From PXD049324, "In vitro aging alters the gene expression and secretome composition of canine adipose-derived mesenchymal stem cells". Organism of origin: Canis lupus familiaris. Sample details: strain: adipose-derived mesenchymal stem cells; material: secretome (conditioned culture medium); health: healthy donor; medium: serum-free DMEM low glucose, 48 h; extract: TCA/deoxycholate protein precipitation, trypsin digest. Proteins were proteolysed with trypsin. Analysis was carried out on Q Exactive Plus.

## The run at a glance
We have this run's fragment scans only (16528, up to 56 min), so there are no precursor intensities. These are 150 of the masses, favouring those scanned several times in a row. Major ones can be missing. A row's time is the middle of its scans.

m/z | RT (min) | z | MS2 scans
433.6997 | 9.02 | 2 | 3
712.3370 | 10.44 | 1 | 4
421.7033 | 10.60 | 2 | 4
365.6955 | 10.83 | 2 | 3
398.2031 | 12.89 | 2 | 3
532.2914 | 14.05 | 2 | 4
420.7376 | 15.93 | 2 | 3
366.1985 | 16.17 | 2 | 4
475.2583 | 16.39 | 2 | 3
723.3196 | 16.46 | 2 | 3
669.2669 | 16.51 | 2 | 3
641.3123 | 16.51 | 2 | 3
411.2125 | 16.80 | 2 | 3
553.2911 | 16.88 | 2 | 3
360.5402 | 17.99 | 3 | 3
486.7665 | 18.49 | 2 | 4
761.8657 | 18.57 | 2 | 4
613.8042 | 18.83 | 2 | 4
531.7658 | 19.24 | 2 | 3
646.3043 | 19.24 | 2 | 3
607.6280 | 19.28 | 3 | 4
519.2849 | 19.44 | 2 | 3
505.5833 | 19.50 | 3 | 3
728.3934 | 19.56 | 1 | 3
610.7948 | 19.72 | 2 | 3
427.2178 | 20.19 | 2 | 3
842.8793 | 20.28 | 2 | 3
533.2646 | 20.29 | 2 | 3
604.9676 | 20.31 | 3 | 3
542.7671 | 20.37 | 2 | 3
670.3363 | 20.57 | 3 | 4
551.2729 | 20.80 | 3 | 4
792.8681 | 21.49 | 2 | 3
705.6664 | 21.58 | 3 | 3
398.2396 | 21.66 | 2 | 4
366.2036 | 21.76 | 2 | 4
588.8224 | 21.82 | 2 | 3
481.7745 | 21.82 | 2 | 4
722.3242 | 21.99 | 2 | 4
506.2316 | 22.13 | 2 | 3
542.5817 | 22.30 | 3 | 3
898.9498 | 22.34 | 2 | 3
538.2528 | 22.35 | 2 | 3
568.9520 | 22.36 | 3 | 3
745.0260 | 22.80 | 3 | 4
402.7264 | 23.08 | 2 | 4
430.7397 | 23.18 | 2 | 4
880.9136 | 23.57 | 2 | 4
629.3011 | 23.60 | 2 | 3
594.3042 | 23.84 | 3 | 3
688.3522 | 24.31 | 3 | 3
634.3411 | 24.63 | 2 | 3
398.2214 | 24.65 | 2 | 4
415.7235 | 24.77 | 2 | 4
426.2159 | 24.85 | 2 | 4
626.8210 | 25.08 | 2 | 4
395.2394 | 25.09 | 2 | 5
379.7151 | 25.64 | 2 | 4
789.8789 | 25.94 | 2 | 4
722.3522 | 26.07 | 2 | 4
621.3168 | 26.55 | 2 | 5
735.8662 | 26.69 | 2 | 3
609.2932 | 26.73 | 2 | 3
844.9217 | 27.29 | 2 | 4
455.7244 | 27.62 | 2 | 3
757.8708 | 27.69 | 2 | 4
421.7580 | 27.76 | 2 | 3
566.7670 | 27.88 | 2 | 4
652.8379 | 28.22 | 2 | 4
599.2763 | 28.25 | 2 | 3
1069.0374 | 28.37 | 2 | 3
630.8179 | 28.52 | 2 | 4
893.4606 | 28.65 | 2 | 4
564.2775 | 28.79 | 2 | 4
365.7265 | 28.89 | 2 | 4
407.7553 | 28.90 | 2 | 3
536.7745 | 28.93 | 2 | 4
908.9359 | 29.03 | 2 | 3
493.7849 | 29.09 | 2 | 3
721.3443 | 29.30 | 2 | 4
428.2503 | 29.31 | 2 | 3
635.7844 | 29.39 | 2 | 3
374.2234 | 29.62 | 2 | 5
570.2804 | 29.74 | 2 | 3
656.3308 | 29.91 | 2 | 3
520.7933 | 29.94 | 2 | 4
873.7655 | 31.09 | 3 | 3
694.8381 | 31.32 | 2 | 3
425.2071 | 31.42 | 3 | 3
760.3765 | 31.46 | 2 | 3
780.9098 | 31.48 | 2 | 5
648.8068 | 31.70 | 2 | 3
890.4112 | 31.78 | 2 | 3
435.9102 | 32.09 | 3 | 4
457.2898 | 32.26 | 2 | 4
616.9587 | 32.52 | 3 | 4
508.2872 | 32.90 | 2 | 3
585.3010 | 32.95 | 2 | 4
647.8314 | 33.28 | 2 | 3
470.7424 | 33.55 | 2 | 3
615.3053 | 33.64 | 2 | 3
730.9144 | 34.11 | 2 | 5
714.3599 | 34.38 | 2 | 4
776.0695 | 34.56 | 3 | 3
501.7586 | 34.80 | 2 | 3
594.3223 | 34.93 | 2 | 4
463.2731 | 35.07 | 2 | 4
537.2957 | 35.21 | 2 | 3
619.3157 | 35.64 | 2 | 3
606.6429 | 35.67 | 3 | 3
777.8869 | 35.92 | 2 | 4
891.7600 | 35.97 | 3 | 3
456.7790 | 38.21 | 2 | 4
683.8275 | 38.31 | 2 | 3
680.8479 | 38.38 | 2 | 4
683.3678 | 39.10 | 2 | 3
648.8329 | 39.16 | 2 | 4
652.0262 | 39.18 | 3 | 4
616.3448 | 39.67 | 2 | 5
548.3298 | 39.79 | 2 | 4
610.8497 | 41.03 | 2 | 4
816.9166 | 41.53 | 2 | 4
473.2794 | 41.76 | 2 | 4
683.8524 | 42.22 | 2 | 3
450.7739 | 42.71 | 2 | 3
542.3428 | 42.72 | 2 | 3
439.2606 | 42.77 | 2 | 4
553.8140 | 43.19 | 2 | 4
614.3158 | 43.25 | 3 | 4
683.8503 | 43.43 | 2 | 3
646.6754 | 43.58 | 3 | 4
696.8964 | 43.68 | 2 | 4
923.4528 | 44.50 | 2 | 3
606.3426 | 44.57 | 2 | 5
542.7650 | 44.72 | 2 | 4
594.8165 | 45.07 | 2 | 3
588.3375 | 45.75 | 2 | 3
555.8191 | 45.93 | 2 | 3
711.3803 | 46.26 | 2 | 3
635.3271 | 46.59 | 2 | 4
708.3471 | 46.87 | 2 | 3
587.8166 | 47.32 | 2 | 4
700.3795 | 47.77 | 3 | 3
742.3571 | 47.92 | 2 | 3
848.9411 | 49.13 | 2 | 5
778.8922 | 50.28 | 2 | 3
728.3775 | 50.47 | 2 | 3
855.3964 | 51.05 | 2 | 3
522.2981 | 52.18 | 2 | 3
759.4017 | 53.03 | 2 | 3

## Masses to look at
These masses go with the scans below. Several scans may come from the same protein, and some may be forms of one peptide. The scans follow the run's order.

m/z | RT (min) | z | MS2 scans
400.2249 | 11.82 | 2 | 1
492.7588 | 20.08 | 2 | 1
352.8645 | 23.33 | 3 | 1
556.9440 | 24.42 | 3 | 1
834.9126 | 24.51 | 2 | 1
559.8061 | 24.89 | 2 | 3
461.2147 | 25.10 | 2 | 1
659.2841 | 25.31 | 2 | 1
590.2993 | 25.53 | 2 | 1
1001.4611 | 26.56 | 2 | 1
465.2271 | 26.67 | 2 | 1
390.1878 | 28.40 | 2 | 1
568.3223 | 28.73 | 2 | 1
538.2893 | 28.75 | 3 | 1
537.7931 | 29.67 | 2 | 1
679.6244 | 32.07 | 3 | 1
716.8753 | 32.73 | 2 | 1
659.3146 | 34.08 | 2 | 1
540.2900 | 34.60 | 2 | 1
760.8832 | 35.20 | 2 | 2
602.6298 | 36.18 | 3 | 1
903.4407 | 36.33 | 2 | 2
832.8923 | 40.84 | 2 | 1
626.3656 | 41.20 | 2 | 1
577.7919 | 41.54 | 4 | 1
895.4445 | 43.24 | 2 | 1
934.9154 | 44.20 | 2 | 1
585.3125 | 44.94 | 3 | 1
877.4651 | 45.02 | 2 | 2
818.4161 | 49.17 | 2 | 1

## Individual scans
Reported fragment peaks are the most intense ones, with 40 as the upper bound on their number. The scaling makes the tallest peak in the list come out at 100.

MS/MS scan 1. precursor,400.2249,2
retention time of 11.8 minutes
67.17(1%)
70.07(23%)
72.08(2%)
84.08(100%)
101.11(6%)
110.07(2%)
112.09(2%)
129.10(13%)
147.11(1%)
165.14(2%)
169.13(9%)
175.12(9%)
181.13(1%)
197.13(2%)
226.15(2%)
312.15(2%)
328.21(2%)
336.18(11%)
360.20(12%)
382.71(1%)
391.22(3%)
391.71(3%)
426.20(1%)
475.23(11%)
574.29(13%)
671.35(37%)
Peak labels: y1 +R (175.12), y3 +NA (360.20), y4 +D (475.23), y5 +V (574.29), y6 +P (671.35), y6^2+ (336.18), b2 +KP (226.15), a1 (101.11), prec-H2O^2+ (391.22), prec-NH3^2+ (391.71), int(PV-CO) (169.13), int(PV) (197.13), int(PVD) (312.15), int(PVDN) (426.20), imm. P (70.07), imm. V (72.08), imm. K-NH3 (84.08), imm. R-NH3 (112.09)
Candidates:
1) KPVDNAR [99%]

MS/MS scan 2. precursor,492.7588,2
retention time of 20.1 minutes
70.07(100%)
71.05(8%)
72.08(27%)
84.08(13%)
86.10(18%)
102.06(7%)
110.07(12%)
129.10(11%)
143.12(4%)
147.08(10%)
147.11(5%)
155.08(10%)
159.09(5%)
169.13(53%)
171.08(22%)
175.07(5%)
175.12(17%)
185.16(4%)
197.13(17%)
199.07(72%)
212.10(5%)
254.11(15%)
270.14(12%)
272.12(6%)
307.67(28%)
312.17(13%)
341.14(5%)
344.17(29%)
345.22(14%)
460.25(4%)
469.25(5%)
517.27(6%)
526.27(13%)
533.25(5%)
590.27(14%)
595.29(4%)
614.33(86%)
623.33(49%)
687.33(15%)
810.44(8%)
Peak labels: y1 +R (175.12), y3 +AV (345.22), y4 +D (460.25), y5 +G (517.27), y6 +P (614.33), y6^2+ (307.67), y8 +PV (810.44), b2 +SS (175.07), b3 +P (272.12), b3-H2O (254.11), a2 (147.08), int(PG) (155.08), int(PV-CO) (169.13), int(PV) (197.13), int(PGDA) (341.14), imm. P (70.07), imm. V (72.08)
Candidates:
1) SSPVPGDAVR [99%]

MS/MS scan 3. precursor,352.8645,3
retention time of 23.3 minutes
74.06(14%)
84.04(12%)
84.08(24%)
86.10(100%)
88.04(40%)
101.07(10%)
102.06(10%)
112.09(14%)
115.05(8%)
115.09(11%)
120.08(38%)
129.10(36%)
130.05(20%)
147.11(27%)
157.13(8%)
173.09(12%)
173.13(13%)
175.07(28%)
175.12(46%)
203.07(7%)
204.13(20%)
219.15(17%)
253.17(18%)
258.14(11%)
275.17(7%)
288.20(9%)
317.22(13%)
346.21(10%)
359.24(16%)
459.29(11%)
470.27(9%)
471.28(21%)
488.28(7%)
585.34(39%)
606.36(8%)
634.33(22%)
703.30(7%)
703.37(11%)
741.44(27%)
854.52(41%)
Peak labels: y1 +R (175.12), y2 +L (288.20), y3 +A (359.24), y4 +E (488.28), y5 +P (585.34), y6 +R (741.44), y7 +L (854.52), y8^2+ +S (471.28), b2 +DS (203.07), y4-H2O (470.27), a1 (88.04), a2 (175.07), imm. E-H2O (84.04), imm. L/I (86.10), imm. E (102.06), imm. R-NH3 (112.09)
Candidates:
1) DSLRPEALR [99%]

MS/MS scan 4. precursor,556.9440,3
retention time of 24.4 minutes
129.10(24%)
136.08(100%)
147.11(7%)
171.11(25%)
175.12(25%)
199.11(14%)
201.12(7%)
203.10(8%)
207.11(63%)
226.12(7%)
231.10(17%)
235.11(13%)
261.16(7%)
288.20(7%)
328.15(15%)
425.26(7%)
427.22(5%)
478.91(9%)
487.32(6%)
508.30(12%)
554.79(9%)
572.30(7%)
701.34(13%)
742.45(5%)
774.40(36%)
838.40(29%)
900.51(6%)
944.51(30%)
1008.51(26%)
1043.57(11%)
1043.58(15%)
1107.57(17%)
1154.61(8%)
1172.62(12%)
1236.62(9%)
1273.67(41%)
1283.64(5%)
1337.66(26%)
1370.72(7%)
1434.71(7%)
Peak labels: y1 +R (175.12), y2 +I (288.20), y3 +H (425.26), y4 +M(ox) (572.30), y5 +E (701.34), y6 +H (838.40), y8 +GL (1008.51), y9 +V (1107.57), y10 +E (1236.62), y11 +T (1337.66), y12 +P (1434.71), y12^3+ (478.91), b2 +YA (235.11), y4-CH4SO (508.30), y6-CH4SO (774.40), y8-CH4SO (944.51), y9-CH4SO (1043.58), y10-CH4SO (1172.62), y11-CH4SO (1273.67), y12-CH4SO (1370.72), a2 (207.11), int(GL) (171.11), int(PT) (199.11), int(TE-CO) (203.10), int(TE) (231.10), int(PTE) (328.15), int(PTEV) (427.22), imm. Y (136.08)
Candidates:
1) YAPTEVGLHEM(ox)HIR [99%]

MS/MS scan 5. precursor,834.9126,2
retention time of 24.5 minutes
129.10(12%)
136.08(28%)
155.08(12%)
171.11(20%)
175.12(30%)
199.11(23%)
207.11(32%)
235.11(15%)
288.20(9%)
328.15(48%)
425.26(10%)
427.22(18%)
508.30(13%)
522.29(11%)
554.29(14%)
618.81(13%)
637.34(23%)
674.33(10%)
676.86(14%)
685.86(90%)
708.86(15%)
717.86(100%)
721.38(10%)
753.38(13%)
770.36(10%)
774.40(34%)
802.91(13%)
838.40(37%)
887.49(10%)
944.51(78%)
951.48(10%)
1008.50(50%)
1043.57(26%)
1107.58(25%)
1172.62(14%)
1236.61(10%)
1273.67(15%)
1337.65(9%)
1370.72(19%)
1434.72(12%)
The same neutral mass as scan 4, in a different charge state and at about the same time. The peaks in common include that scan's y1, y2, y3, y6, y8, y9, y10 and y12.
Peak labels: y1 +R (175.12), y2 +I (288.20), y3 +H (425.26), y6 +HEM(ox) (838.40), y7 +L (951.48), y8 +G (1008.50), y9 +V (1107.58), y9^2+ (554.29), y10 +E (1236.61), y10^2+ (618.81), y12 +PT (1434.72), y12^2+ (717.86), y13^2+ +A (753.38), b2 +YA (235.11), y4-CH4SO (508.30), y5-CH4SO (637.34), y6-CH4SO (774.40), y7-CH4SO (887.49), y8-CH4SO (944.51), y9-CH4SO (1043.57), y9-CH4SO^2+ (522.29), y10-CH4SO (1172.62), y11-CH4SO (1273.67), y12-CH4SO (1370.72), y12-CH4SO^2+ (685.86), y12-H2O^2+ (708.86), y13-CH4SO^2+ (721.38), a2 (207.11), prec-CH4SO^2+ (802.91), int(GL) (171.11), int(PT) (199.11), int(PTE) (328.15), int(PTEV) (427.22), imm. Y (136.08)
Candidates:
1) YAPTEVGLHEM(ox)HIR [99%]

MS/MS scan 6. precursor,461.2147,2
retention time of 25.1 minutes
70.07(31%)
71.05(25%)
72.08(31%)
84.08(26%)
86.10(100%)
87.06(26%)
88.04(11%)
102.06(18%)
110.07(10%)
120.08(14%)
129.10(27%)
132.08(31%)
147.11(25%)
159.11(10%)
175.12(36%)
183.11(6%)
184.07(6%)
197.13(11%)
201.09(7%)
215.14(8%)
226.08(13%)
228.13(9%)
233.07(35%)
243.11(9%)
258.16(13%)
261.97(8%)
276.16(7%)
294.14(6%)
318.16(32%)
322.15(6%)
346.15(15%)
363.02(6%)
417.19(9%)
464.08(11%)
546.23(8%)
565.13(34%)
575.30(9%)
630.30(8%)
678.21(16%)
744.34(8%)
Peak labels: y1 +R (175.12), y2 +M(ox) (322.15), b2 +IN (228.13), y2-CH4SO (258.16), y5-CH4SO (630.30), y6-CH4SO (744.34), imm. L/I (86.10), imm. N (87.06), imm. D (88.04)
Candidates:
1) INAWDM(ox)R [90%]

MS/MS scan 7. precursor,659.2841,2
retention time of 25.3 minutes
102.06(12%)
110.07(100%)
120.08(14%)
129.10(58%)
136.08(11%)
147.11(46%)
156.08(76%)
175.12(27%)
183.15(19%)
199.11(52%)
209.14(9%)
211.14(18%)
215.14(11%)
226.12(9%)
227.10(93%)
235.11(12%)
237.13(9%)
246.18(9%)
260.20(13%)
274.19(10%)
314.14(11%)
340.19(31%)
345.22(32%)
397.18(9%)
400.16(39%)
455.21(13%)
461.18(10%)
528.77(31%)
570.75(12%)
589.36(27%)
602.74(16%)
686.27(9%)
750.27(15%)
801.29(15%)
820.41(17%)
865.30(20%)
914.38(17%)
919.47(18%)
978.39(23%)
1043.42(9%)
Peak labels: y1 +H (156.08), y3 +SA (314.14), y4 +M(ox) (461.18), y7 +SSD (750.27), y8 +D (865.30), y9 +I (978.39), y11^2+ +PE (602.74), b2 +IP (211.14), b3 +E (340.19), y7-CH4SO (686.27), y9-CH4SO (914.38), y10-CH4SO (1043.42), y11-CH4SO^2+ (570.75), a2 (183.15), int(PEID) (455.21), imm. E (102.06), imm. H (110.07)
Candidates:
1) IPEIDSSDM(ox)SAH [99%]

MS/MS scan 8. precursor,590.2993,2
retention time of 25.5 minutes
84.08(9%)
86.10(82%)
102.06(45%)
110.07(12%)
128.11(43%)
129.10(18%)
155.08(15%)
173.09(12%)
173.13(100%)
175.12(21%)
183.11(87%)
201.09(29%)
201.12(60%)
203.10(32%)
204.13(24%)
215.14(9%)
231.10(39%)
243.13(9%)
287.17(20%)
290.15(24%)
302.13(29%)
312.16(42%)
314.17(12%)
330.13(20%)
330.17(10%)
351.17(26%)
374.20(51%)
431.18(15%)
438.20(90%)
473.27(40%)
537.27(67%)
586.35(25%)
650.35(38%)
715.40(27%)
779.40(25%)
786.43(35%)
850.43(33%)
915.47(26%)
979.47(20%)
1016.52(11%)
Peak labels: y2 +GK (204.13), y3 +M(ox) (351.17), y4 +S (438.20), y5 +V (537.27), y6 +I (650.35), y7 +E (779.40), y8 +A (850.43), y9 +E (979.47), b2 +VT (201.12), b3 +E (330.17), y1-H2O (129.10), y3-CH4SO (287.17), y4-CH4SO (374.20), y5-CH4SO (473.27), y6-CH4SO (586.35), y7-CH4SO (715.40), y8-CH4SO (786.43), y9-CH4SO (915.47), y10-CH4SO (1016.52), b2-H2O (183.11), b3-H2O (312.16), a2 (173.13), int(EA-CO) (173.09), int(EA) (201.09), int(TE-CO) (203.10), int(EI-CO) (215.14), int(TE) (231.10), int(EI) (243.13), int(TEA) (302.13), int(AEI) (314.17), int(EAE) (330.13), int(TEAE) (431.18), imm. K-NH3 (84.08), imm. L/I (86.10), imm. E (102.06)
Candidates:
1) VTEAEIVSM(ox)GK [99%]

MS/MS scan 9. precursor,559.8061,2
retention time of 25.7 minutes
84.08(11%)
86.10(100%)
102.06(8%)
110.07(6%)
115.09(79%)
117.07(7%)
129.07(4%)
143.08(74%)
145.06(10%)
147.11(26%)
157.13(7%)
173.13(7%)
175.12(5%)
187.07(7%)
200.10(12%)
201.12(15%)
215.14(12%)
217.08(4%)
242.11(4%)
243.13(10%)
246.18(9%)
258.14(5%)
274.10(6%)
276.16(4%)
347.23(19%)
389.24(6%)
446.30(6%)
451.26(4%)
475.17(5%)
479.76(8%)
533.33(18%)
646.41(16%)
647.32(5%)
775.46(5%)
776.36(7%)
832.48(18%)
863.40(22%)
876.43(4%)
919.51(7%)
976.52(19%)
Peak labels: y1 +K (147.11), y2 +V (246.18), y3 +T (347.23), y4 +V (446.30), y5 +S (533.33), y6 +L (646.41), y7 +E (775.46), y8 +G (832.48), y9 +S (919.51), y10 +G (976.52), b2 +AA (143.08), b3 +G (200.10), y9-H2O^2+ (451.26), y10-H2O^2+ (479.76), a2 (115.09), int(GS-CO) (117.07), int(AG) (129.07), int(GS) (145.06), int(LS-CO) (173.13), int(GE) (187.07), int(LS) (201.12), int(EL-CO) (215.14), int(EL) (243.13), int(SGE) (274.10), imm. K-NH3 (84.08), imm. L/I (86.10), imm. E (102.06)
Candidates:
1) AAGSGELSVTVK [99%]

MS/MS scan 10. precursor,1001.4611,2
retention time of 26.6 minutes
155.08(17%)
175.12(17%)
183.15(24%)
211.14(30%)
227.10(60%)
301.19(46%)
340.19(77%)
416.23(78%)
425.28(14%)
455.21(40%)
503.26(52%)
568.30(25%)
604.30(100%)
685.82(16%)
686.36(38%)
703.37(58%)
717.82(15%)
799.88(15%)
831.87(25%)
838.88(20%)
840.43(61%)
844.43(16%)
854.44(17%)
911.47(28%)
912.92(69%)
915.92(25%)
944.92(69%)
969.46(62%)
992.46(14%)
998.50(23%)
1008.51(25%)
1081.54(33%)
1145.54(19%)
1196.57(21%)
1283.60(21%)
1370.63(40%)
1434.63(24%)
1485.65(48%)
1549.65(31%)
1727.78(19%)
Compared with scan 7, this peptide measures about 684.35 Da heavier. Recurring here: that scan's b2 and b3. Shifted by that mass: scan 7's y1 to 840.43 (y8 here), y3 to 998.50 (y10 here), y4 to 1145.54 (y11 here), y7 to 1434.63 (y14 here), y8 to 1549.65 (y15 here).
Peak labels: y1 +R (175.12), y4 +PSG (416.23), y5 +S (503.26), y6 +T (604.30), y7 +V (703.37), y8 +H (840.43), y9 +A (911.47), y10 +S (998.50), y11 +M(ox) (1145.54), y14 +SSD (1434.63), y14^2+ (717.82), y15 +D (1549.65), y16^2+ +I (831.87), y18^2+ +PE (944.92), b2 +IP (211.14), b3 +E (340.19), b5 +ID (568.30), y11-CH4SO (1081.54), y12-CH4SO (1196.57), y13-CH4SO (1283.60), y14-CH4SO (1370.63), y14-CH4SO^2+ (685.82), y15-CH4SO (1485.65), y16-CH4SO^2+ (799.88), y17-CH4SO (1727.78), y18-CH4SO^2+ (912.92), a2 (183.15), prec-CH4SO^2+ (969.46), prec-H2O^2+ (992.46), int(PE) (227.10), int(PEID) (455.21)
Candidates:
1) IPEIDSSDM(ox)SAHVTSPSGR [99%]

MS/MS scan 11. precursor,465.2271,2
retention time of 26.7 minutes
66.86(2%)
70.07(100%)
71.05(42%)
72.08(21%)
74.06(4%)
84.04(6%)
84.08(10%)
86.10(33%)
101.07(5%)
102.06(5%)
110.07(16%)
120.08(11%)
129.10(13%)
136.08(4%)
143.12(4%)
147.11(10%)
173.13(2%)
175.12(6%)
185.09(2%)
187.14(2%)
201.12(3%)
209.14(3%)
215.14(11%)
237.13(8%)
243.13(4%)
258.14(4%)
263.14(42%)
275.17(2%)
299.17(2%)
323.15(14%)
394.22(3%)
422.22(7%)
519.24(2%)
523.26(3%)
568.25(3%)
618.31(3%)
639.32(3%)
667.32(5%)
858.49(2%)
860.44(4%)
Peak labels: y2 +PF (263.14), b3 +GQH (323.15), b4 +V (422.22), b5 +T (523.26), b7 +GS (667.32), a4 (394.22), a7 (639.32), int(VT-CO) (173.13), int(SP) (185.09), int(VT) (201.12), int(HV-CO) (209.14), int(HV) (237.13), int(VTG) (258.14), imm. P (70.07), imm. V (72.08), imm. T (74.06), imm. Q-NH3 (84.04), imm. Q (101.07), imm. H (110.07), imm. F (120.08)
Candidates:
1) GQHVTGSPF [95%]

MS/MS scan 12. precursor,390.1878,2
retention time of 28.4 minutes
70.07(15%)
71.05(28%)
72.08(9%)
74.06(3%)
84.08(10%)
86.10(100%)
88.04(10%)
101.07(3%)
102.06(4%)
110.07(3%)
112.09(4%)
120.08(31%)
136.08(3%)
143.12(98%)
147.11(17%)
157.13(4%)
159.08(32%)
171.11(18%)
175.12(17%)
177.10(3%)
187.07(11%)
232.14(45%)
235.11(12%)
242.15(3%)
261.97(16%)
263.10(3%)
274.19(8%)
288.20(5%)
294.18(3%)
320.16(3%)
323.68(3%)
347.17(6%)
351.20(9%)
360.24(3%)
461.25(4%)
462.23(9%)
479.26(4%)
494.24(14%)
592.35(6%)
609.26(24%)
Peak labels: y1 +R (175.12), y2 +G (232.14), y3 +D (347.17), y4 +F (494.24), y5 +D (609.26), b2 +GL (171.11), a2 (143.12), int(DF-CO) (235.11), int(DF) (263.10), imm. L/I (86.10), imm. D (88.04), imm. R-NH3 (112.09), imm. F (120.08)
Candidates:
1) GLDFDGR [85%]
2) none of these [15%]

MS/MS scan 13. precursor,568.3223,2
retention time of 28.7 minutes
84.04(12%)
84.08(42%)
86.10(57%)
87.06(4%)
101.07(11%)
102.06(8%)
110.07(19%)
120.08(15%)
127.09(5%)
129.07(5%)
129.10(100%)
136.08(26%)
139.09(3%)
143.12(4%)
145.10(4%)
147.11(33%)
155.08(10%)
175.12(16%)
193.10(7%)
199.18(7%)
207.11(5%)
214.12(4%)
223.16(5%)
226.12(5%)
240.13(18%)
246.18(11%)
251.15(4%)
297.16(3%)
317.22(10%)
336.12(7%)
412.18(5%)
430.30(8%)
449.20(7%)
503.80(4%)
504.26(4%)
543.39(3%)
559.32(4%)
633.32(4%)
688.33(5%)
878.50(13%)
Peak labels: y1 +K (147.11), y2 +V (246.18), y3 +A (317.22), y4 +L (430.30), y5 +I (543.39), y8 +GDY (878.50), y9^2+ +K (503.80), y1-H2O (129.10), b2-H2O (240.13), b3-H2O (297.16), b4-H2O (412.18), b6-H2O (688.33), a1 (102.06), prec-H2O^2+ (559.32), int(GDY) (336.12), int(GDYI) (449.20), imm. E-H2O (84.04), imm. K-NH3 (84.08), imm. L/I (86.10), imm. Y (136.08)
Candidates:
1) EKGDYILAVK [99%]

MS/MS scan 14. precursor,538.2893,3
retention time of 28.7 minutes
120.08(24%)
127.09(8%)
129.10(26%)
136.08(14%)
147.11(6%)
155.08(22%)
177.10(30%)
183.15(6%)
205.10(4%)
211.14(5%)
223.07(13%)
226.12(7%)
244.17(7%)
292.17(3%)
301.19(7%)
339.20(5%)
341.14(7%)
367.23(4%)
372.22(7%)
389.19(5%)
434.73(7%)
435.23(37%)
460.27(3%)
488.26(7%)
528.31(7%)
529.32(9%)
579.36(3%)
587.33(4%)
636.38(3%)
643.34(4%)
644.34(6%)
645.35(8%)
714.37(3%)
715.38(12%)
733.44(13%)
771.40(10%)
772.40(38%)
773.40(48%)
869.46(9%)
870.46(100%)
Peak labels: y1 +K (147.11), y5 (579.36), y6 +G (636.38), y7 +P (733.44), y1-H2O (129.10), a2 (223.07), imm. Y (136.08)
Candidates:
1) C(triox)VYKPLQPGPHVVK [35%]
2) none of these [65%]

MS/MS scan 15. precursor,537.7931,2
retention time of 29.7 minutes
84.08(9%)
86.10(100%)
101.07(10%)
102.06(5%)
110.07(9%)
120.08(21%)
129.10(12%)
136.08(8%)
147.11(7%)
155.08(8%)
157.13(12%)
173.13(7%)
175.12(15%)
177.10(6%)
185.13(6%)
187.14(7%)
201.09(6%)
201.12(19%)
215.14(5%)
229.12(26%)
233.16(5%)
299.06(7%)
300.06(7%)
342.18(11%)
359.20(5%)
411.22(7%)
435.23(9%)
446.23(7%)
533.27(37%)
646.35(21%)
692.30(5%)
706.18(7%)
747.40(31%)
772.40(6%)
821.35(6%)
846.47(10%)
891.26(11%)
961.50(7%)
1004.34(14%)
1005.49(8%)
Peak labels: y1 +R (175.12), y3 +PS (359.20), y4 +S (446.23), y5 +S (533.27), y6 +I (646.35), y7 +T (747.40), y8 +V (846.47), y9 +D (961.50), b2 +LD (229.12), y3-NH3 (342.18), b4-H2O (411.22), a2 (201.12), int(TI-CO) (187.14), int(TI) (215.14), imm. L/I (86.10)
Candidates:
1) LDVTISSPSR [99%]

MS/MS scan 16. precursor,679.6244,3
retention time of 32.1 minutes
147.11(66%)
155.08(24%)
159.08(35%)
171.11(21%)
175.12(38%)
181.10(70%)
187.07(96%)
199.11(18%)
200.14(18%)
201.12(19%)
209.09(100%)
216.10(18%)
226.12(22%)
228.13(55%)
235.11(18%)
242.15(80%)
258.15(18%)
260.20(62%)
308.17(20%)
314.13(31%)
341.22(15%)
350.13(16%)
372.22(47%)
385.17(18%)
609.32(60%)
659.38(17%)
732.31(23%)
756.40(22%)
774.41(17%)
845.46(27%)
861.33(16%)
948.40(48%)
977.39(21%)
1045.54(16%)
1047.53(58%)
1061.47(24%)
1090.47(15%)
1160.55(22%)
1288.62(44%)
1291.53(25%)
Peak labels: y1 +K (147.11), y2 +I (260.20), y10 (1291.53), y8-CH4SO (977.39), y9-CH4SO (1090.47), b2-H2O (209.09), a2 (199.11)
Candidates:
1) EPGEYAVHIM(ox)C(cam)DDEDIK [60%]
2) none of these [40%]

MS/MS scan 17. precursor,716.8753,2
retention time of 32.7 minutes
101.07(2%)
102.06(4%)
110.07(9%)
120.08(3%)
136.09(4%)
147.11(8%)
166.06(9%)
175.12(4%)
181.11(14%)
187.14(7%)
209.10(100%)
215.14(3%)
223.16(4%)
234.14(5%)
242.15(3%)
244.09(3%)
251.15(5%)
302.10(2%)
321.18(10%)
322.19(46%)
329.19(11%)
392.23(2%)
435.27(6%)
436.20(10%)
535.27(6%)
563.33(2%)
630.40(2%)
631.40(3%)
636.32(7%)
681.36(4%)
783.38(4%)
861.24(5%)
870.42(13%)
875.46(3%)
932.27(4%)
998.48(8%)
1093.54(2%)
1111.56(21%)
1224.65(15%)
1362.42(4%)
Peak labels: y1 +K (147.11), y2 +S (234.14), y3 +S (321.18), y4 +D (436.20), y5 +V (535.27), y6 +T (636.32), y7 +F (783.38), y8 +S (870.42), y9 +Q (998.48), y10 +L (1111.56), y11 +I (1224.65), y12^2+ +H (681.36), b2 +AH (209.10), b3 +I (322.19), b4 +L (435.27), b5 +Q (563.33), a2 (181.11), int(HI-CO) (223.16), int(LQ) (242.15), int(HI) (251.15), imm. Q (101.07), imm. H (110.07), imm. F (120.08)
Candidates:
1) AHILQSFTVDSSK [99%]

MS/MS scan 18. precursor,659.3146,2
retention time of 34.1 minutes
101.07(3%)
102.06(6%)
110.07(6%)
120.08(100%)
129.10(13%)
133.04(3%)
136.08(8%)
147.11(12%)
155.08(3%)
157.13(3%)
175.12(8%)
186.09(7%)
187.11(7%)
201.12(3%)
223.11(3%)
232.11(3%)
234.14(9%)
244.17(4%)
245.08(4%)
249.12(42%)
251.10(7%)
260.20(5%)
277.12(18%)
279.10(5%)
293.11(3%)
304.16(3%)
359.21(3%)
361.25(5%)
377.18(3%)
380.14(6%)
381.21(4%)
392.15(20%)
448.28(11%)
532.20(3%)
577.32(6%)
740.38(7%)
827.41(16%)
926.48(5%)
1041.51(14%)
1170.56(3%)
Peak labels: y1 +K (147.11), y2 +L (260.20), y3 +T (361.25), y4 +S (448.28), y5 +E (577.32), y6 +Y (740.38), y7 +S (827.41), y8 +V (926.48), y9 +D (1041.51), y10 +E (1170.56), b2 +FE (277.12), b3 +D (392.15), y1-H2O (129.10), a2 (249.12), int(VS) (187.11), int(SY-CO) (223.11), int(ED) (245.08), int(SY) (251.10), int(YE) (293.11), int(SYE) (380.14), imm. E (102.06), imm. F (120.08), imm. Y (136.08)
Candidates:
1) FEDVSYESTLK [99%]

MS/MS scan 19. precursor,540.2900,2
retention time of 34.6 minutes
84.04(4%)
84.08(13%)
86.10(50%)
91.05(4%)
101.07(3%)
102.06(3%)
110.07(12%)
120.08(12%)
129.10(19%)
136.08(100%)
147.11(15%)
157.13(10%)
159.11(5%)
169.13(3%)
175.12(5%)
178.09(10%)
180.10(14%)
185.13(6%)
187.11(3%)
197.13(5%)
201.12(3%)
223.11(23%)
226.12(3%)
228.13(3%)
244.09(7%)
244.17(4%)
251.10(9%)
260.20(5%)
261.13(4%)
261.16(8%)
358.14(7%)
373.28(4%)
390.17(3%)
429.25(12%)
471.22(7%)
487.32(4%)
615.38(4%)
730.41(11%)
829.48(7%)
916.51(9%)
Peak labels: y1 +K (147.11), y2 +L (260.20), y3 +L (373.28), y4 +N (487.32), y4^2+ (244.17), y5 +Q (615.38), y6 +D (730.41), y7 +V (829.48), y8 +S (916.51), b2 +YS (251.10), y1-H2O (129.10), a2 (223.11), int(SV-CO) (159.11), int(SV) (187.11), int(NL) (228.13), int(DQ) (244.09), int(DQN) (358.14), int(DQNL) (471.22), imm. Q-NH3 (84.04), imm. K-NH3 (84.08), imm. L/I (86.10), imm. Q (101.07), imm. Y (136.08)
Candidates:
1) YSVDQNLLK [99%]

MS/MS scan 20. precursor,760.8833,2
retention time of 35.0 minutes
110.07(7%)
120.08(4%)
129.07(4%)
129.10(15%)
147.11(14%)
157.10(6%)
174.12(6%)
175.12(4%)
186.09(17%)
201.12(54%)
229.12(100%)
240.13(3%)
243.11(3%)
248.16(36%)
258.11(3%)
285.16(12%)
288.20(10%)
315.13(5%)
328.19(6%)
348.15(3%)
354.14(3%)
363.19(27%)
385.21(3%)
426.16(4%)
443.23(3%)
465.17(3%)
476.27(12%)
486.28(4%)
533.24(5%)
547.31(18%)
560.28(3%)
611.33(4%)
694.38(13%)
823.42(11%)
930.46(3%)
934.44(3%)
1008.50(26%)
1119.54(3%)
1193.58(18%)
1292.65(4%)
Peak labels: y1 +K (147.11), y2 +T (248.16), y3 +D (363.19), y4 +I (476.27), y5 +A (547.31), y6 +F (694.38), y7 +E (823.42), y9 +GQ (1008.50), y11 +GQ (1193.58), y12 +V (1292.65), b2 +VE (229.12), b3 +V (328.19), b4 +G (385.21), y1-H2O (129.10), y10-NH3 (1119.54), a2 (201.12), int(VG) (157.10), int(GQ) (186.09), int(GQG) (243.11), int(QE) (258.11), int(VGQ) (285.16), int(GQE) (315.13), int(EFA) (348.15), imm. F (120.08)
Candidates:
1) VEVGQGQEFAIDTK [99%]

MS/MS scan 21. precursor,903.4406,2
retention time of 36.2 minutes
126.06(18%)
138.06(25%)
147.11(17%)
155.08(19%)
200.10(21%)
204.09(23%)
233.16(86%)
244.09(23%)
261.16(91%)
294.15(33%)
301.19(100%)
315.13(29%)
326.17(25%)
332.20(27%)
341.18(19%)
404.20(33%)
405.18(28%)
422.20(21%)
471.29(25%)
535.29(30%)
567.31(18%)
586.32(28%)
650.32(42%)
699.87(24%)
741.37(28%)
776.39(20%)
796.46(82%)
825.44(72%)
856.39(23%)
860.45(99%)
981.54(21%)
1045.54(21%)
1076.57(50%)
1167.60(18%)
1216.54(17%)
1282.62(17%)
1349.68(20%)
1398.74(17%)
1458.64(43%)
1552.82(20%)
Peak labels: y1 +K (147.11), y2 +M(ox) (294.15), y3 +Q (422.20), y4 +I (535.29), y5 +D (650.32), y7 +PI (860.45), y9 +GQ (1045.54), b2 +IF (261.16), b3 +A (332.20), y3-H2O (404.20), y3-NH3 (405.18), y4-CH4SO (471.29), y5-CH4SO (586.32), y7-CH4SO (796.46), y9-CH4SO (981.54), y11-CH4SO (1167.60), y12-CH4SO (1282.62), a2 (233.16), int(GEG) (244.09), int(AQD) (315.13), int(PID) (326.17), int(PIDIQ) (567.31)
Candidates:
1) IFAQDGEGQPIDIQM(ox)K [99%]
Apparently also in the isolation window: VGPPGPPGAPGPAGPLGEPGK, 2+, precursor 903.48. Ions: y3 (301.19), y12 (1076.57), y16 (1398.74), y18 (1552.82)

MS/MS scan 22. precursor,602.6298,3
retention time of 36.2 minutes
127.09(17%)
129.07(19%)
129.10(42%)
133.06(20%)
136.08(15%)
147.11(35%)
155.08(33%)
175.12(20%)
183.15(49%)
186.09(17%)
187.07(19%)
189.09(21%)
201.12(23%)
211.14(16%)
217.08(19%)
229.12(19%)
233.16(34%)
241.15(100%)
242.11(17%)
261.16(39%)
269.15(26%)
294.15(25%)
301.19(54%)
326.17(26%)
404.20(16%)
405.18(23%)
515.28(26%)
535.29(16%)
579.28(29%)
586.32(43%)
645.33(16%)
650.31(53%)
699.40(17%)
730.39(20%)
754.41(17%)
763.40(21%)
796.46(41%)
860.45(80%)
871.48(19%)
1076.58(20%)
The same neutral mass as scan 21, at another charge and at about the same time. Recurring here: that scan's b2, y1, y2, y4, y5 and y7.
Peak labels: y1 +K (147.11), y2 +M(ox) (294.15), y4 +IQ (535.29), y5 +D (650.31), y6 +I (763.40), y7 +P (860.45), b2 +IF (261.16), y1-H2O (129.10), y3-H2O (404.20), y5-CH4SO (586.32), y6-CH4SO (699.40), y7-CH4SO (796.46), y10-NH3^2+ (579.28), a2 (233.16), int(PID) (326.17)
Candidates:
1) IFAQDGEGQPIDIQM(ox)K [90%]
Apparently also in the isolation window: VGPPGPPGAPGPAGPLGEPGK, 3+, precursor 602.66. Ions: y3 (301.19), b9 (730.39), y8 (754.41), y12 (1076.58)

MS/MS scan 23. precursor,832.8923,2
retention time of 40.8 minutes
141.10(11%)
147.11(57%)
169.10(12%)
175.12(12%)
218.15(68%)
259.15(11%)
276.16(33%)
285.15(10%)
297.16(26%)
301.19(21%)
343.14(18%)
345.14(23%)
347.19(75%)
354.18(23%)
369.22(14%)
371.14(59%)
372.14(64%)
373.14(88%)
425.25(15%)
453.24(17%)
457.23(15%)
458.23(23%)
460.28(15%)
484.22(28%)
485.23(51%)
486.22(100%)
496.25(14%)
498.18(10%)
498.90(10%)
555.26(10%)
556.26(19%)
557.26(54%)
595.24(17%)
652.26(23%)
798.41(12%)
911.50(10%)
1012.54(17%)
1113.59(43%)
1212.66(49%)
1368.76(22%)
Peak labels: y1 +K (147.11), y2 +A (218.15), y3 +E (347.19), y4 +C(triox) (498.18), y5 +P (595.24), y6 +G (652.26), b7-H2O (496.25), int(GGLG) (285.15)
Candidates:
1) GAGTGGLGLTVEGPC(triox)EAK [35%]
2) none of these [65%]

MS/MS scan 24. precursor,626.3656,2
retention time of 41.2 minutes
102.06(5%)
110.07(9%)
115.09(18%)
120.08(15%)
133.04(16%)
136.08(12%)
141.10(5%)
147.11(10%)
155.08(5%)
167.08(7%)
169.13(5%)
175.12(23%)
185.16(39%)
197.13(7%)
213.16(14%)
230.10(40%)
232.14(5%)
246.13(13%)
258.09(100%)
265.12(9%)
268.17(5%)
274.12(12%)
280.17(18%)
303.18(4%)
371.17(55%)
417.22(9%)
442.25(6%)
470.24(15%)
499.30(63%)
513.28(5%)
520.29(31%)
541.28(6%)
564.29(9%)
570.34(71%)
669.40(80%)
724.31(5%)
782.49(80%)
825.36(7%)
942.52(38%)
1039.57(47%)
Peak labels: y1 +R (175.12), y2 +G (232.14), y3 +A (303.18), y5 +PV (499.30), y6 +A (570.34), y7 +V (669.40), y8 +L (782.49), y9 +C(cam) (942.52), y10 +P (1039.57), y10^2+ (520.29), b2 +IV (213.16), b4 +PC(cam) (470.24), a2 (185.16), a4 (442.25), int(VP-CO) (169.13), int(VP) (197.13), int(PC(cam)-CO) (230.10), int(C(cam)L-CO) (246.13), int(PC(cam)) (258.09), int(VAP) (268.17), int(C(cam)L) (274.12), int(PC(cam)L) (371.17), int(PC(cam)LVA) (541.28), imm. C(cam) (133.04)
Candidates:
1) IVPC(cam)LVAPVAGR [99%]

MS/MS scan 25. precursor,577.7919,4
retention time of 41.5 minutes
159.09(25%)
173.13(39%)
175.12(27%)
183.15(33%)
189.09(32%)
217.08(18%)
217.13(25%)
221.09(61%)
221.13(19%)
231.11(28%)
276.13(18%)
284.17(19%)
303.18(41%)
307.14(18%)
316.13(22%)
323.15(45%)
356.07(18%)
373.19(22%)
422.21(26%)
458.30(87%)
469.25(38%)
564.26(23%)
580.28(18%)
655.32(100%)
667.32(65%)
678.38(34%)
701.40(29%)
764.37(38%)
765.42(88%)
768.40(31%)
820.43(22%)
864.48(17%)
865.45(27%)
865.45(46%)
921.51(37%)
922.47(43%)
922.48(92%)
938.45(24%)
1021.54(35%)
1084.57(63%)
Against scan 11, the neutral mass is about 1378.70 Da heavier. The peaks in common include that scan's b3, b4 and b7.
Peak labels: y2 +HK (284.17), y5 +GGA (469.25), y7 +GE (655.32), y8 +L (768.40), y9 +P (865.45), y10 +G (922.47), y11 +V (1021.54), b3 +GQH (323.15), b4 +V (422.21), b6 +TG (580.28), b7 +S (667.32), b8 +P (764.37), int(PFQ) (373.19)
Candidates:
1) GQHVTGSPFQFTVGPLGEGGAHK [99%]

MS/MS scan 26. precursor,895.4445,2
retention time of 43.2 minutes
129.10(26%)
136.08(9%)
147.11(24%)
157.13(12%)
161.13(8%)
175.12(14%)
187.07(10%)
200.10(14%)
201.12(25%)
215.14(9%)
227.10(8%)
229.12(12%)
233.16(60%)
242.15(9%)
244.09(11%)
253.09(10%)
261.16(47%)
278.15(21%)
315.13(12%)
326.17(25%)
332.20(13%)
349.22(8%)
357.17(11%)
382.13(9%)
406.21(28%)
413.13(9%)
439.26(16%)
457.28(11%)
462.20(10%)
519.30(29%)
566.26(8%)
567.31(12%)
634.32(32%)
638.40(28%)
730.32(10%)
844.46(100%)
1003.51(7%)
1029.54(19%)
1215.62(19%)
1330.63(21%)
Relative to scan 21, this peptide measures about 15.99 Da lighter. The peaks in common include scan 21's b2, b3 and y1. Moved by the same mass: scan 21's y2 to 278.15, y3 to 406.21, y4 to 519.30, y5 to 634.32, y7 to 844.46.
Peak labels: y1 +K (147.11), y2 +M (278.15), y3 +Q (406.21), y4 +I (519.30), y5 +D (634.32), y7 +PI (844.46), y9 +GQ (1029.54), y12 +DGE (1330.63), b2 +IF (261.16), b3 +A (332.20), y1-H2O (129.10), a2 (233.16), int(GE) (187.07), int(AQ) (200.10), int(ID-CO) (201.12), int(ID) (229.12), int(IQ) (242.15), int(QD) (244.09), int(AQD) (315.13), int(PID) (326.17), int(DIQ) (357.17), int(PIDI) (439.26), int(FAQD) (462.20), int(PIDIQ) (567.31)
Candidates:
1) IFAQDGEGQPIDIQMK [99%]

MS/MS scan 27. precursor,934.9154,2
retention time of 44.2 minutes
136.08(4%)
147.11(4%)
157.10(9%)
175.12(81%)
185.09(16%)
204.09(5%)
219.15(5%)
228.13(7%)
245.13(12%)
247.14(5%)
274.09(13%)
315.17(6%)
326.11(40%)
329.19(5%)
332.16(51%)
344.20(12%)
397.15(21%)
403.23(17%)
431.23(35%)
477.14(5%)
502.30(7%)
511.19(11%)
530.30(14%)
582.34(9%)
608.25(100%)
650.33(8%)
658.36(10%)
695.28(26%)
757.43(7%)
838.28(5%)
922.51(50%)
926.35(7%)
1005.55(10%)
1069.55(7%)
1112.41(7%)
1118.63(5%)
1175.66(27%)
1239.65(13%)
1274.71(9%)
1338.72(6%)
Peak labels: y1 +R (175.12), y2 +C(triox) (326.11), y3 +A (397.15), y4 +N (511.19), y5 +P (608.25), y6 +S (695.28), y8 +AC(cam) (926.35), y10 +GE (1112.41), b2 +SP (185.09), b3 +F (332.16), b4 +V (431.23), b5 +V (530.30), b6 +Q (658.36), b7 +V (757.43), y7-NH3 (838.28), a2 (157.10), a4 (403.23), a5 (502.30), int(FV-CO) (219.15), int(VQ) (228.13), int(PF) (245.13), int(FV) (247.14), int(PFV) (344.20)
Candidates:
1) SPFVVQVGEAC(cam)SPNAC(triox)R [90%]

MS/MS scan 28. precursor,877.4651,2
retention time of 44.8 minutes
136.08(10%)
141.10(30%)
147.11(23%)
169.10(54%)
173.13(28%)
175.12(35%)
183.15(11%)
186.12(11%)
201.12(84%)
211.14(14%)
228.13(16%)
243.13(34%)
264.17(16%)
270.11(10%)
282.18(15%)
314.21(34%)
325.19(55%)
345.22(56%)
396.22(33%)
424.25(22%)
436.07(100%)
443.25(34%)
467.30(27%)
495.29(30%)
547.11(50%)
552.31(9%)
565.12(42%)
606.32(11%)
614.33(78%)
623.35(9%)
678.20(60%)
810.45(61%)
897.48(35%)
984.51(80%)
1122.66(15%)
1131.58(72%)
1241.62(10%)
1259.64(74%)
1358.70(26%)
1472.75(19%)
Against scan 2, the neutral mass is about 769.41 Da heavier. The peaks in common include scan 2's y1, y3, y6 and y8.
Peak labels: y1 +R (175.12), y3 +AV (345.22), y6 +PGD (614.33), y8 +PV (810.45), y9 +S (897.48), y10 +S (984.51), y11 +F (1131.58), y12 +Q (1259.64), y13 +V (1358.70), y14 +N (1472.75), b2 +AP (169.10), b3 +L (282.18), b5 +NV (495.29), b6 +Q (623.35), y12-H2O (1241.62), b3-H2O (264.17), b6-NH3 (606.32), a2 (141.10), a5 (467.30), int(PL-CO) (183.15), int(PL) (211.14), int(LN) (228.13), int(PGD) (270.11), int(PLN) (325.19), int(PLNV) (424.25)
Candidates:
1) APLNVQFSSPVPGDAVR [99%]

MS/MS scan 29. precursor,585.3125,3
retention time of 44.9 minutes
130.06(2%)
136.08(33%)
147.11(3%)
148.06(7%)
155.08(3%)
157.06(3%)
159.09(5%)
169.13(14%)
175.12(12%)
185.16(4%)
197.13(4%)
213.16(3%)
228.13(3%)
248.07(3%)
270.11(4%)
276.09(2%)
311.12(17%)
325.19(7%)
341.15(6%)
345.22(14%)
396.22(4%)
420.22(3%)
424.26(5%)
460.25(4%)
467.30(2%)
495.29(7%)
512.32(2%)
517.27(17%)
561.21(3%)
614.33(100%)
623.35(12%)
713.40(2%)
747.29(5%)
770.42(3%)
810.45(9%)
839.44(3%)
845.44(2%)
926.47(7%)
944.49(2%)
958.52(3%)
Same neutral mass as scan 28, in a different charge state and at about the same time. Recurring here: that scan's b5, b6, y1, y3, y6 and y8.
Peak labels: y1 +R (175.12), y3 +AV (345.22), y4 +D (460.25), y5 +G (517.27), y6 +P (614.33), y7 +V (713.40), y8 +P (810.45), b4 (396.22), b5 +V (495.29), b6 +Q (623.35), b7 +F (770.42), b9 +SS (944.49), b8-H2O (839.44), b9-H2O (926.47), a5 (467.30), int(PG) (155.08), int(PV-CO) (169.13), int(PV) (197.13), int(LN) (228.13), int(PGD) (270.11), int(PLN) (325.19), int(PGDA) (341.15), int(PLNV) (424.26)
Candidates:
1) APLNVQFSSPVPGDAVR [99%]

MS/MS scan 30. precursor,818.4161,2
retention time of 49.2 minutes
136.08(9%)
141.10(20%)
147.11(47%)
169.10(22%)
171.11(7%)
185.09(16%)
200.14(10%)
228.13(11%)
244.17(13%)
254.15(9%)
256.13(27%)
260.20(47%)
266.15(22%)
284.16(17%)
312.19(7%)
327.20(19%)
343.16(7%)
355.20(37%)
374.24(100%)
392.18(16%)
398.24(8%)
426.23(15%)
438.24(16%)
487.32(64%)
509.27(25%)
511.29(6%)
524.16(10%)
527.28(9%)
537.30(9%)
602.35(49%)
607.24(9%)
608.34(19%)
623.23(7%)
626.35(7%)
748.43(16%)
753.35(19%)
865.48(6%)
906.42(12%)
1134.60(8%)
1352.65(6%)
Peak labels: y1 +K (147.11), y2 +L (260.20), y3 +N (374.24), y4 +L (487.32), y5 +D (602.35), y6 +C(triox) (753.35), b2 +AP (169.10), b3 +S (256.13), b4 +V (355.20), b5 +A (426.23), b6 +T (527.28), b7 +V (626.35), b6-H2O (509.27), b7-H2O (608.34), b10-H2O (865.48), a2 (141.10), a3 (228.13), a4 (327.20), a5 (398.24), int(VA) (171.11), int(PS) (185.09), int(PSV-H2O) (266.15), int(PSV) (284.16), int(DLN) (343.16)
Candidates:
1) APSVATVGSIC(triox)DLNLK [90%]

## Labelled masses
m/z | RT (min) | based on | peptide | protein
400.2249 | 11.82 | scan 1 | KPVDNAR | FLNB
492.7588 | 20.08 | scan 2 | SSPVPGDAVR | FLNB
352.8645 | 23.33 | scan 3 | DSLRPEALR | THOP1
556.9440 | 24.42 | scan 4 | YAPTEVGLHEM(ox)HIR | FLNB
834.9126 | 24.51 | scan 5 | YAPTEVGLHEM(ox)HIR | FLNB
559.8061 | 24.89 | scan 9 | AAGSGELSVTVK | FLNB
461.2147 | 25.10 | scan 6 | INAWDM(ox)R | THOP1
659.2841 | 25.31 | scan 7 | IPEIDSSDM(ox)SAH | FLNB
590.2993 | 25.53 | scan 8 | VTEAEIVSM(ox)GK | FLNB
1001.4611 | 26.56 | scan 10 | IPEIDSSDM(ox)SAHVTSPSGR | FLNB
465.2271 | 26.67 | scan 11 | GQHVTGSPF | FLNB
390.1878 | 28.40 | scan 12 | GLDFDGR | THOP1
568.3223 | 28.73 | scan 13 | EKGDYILAVK | FLNB
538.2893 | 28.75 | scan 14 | C(triox)VYKPLQPGPHVVK (only a guess) | FLNB, if the peptide is right
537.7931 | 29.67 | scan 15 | LDVTISSPSR | FLNB
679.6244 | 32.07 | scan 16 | EPGEYAVHIM(ox)C(cam)DDEDIK (uncertain) | FLNB, if the peptide is right
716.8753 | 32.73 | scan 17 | AHILQSFTVDSSK | FLNB
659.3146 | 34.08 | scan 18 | FEDVSYESTLK | THOP1
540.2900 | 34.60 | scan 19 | YSVDQNLLK | THOP1
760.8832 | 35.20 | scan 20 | VEVGQGQEFAIDTK | FLNB
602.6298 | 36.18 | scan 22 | IFAQDGEGQPIDIQM(ox)K | FLNB
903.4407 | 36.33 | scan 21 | IFAQDGEGQPIDIQM(ox)K | FLNB
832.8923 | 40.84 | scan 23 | GAGTGGLGLTVEGPC(triox)EAK (only a guess) | FLNB, if the peptide is right
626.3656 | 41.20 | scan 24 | IVPC(cam)LVAPVAGR | FLNB
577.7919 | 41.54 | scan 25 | GQHVTGSPFQFTVGPLGEGGAHK | FLNB
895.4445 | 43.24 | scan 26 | IFAQDGEGQPIDIQMK | FLNB
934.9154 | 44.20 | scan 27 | SPFVVQVGEAC(cam)SPNAC(triox)R | FLNB
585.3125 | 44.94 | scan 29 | APLNVQFSSPVPGDAVR | FLNB
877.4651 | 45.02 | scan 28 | APLNVQFSSPVPGDAVR | FLNB
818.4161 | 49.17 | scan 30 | APSVATVGSIC(triox)DLNLK | FLNB

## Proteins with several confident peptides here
- Scans 1, 2, 4, 5, 7, 8, 9, 10, 11, 13, 15, 17, 20, 21, 22, 24, 25, 26, 27, 28, 29 and 30: 18 peptides of Filamin B (FLNB, A0A8C0PEU4). These scans cover residues 193-199, 440-456, 481-492, 682-697, 878-894, 956-969, 977-986, 988-999, 1437-1449, 1819-1832, 2136-2181, 2204-2226 and 2608-2617 of its 2633 residues. Scans 14, 16 and 23 may belong here too.
- Scans 3, 6, 12, 18 and 19: 5 peptides of Thimet oligopeptidase (THOP1, A0A8C0MK53). These scans cover residues 56-66, 132-140, 325-338 and 349-357 of its 688 residues.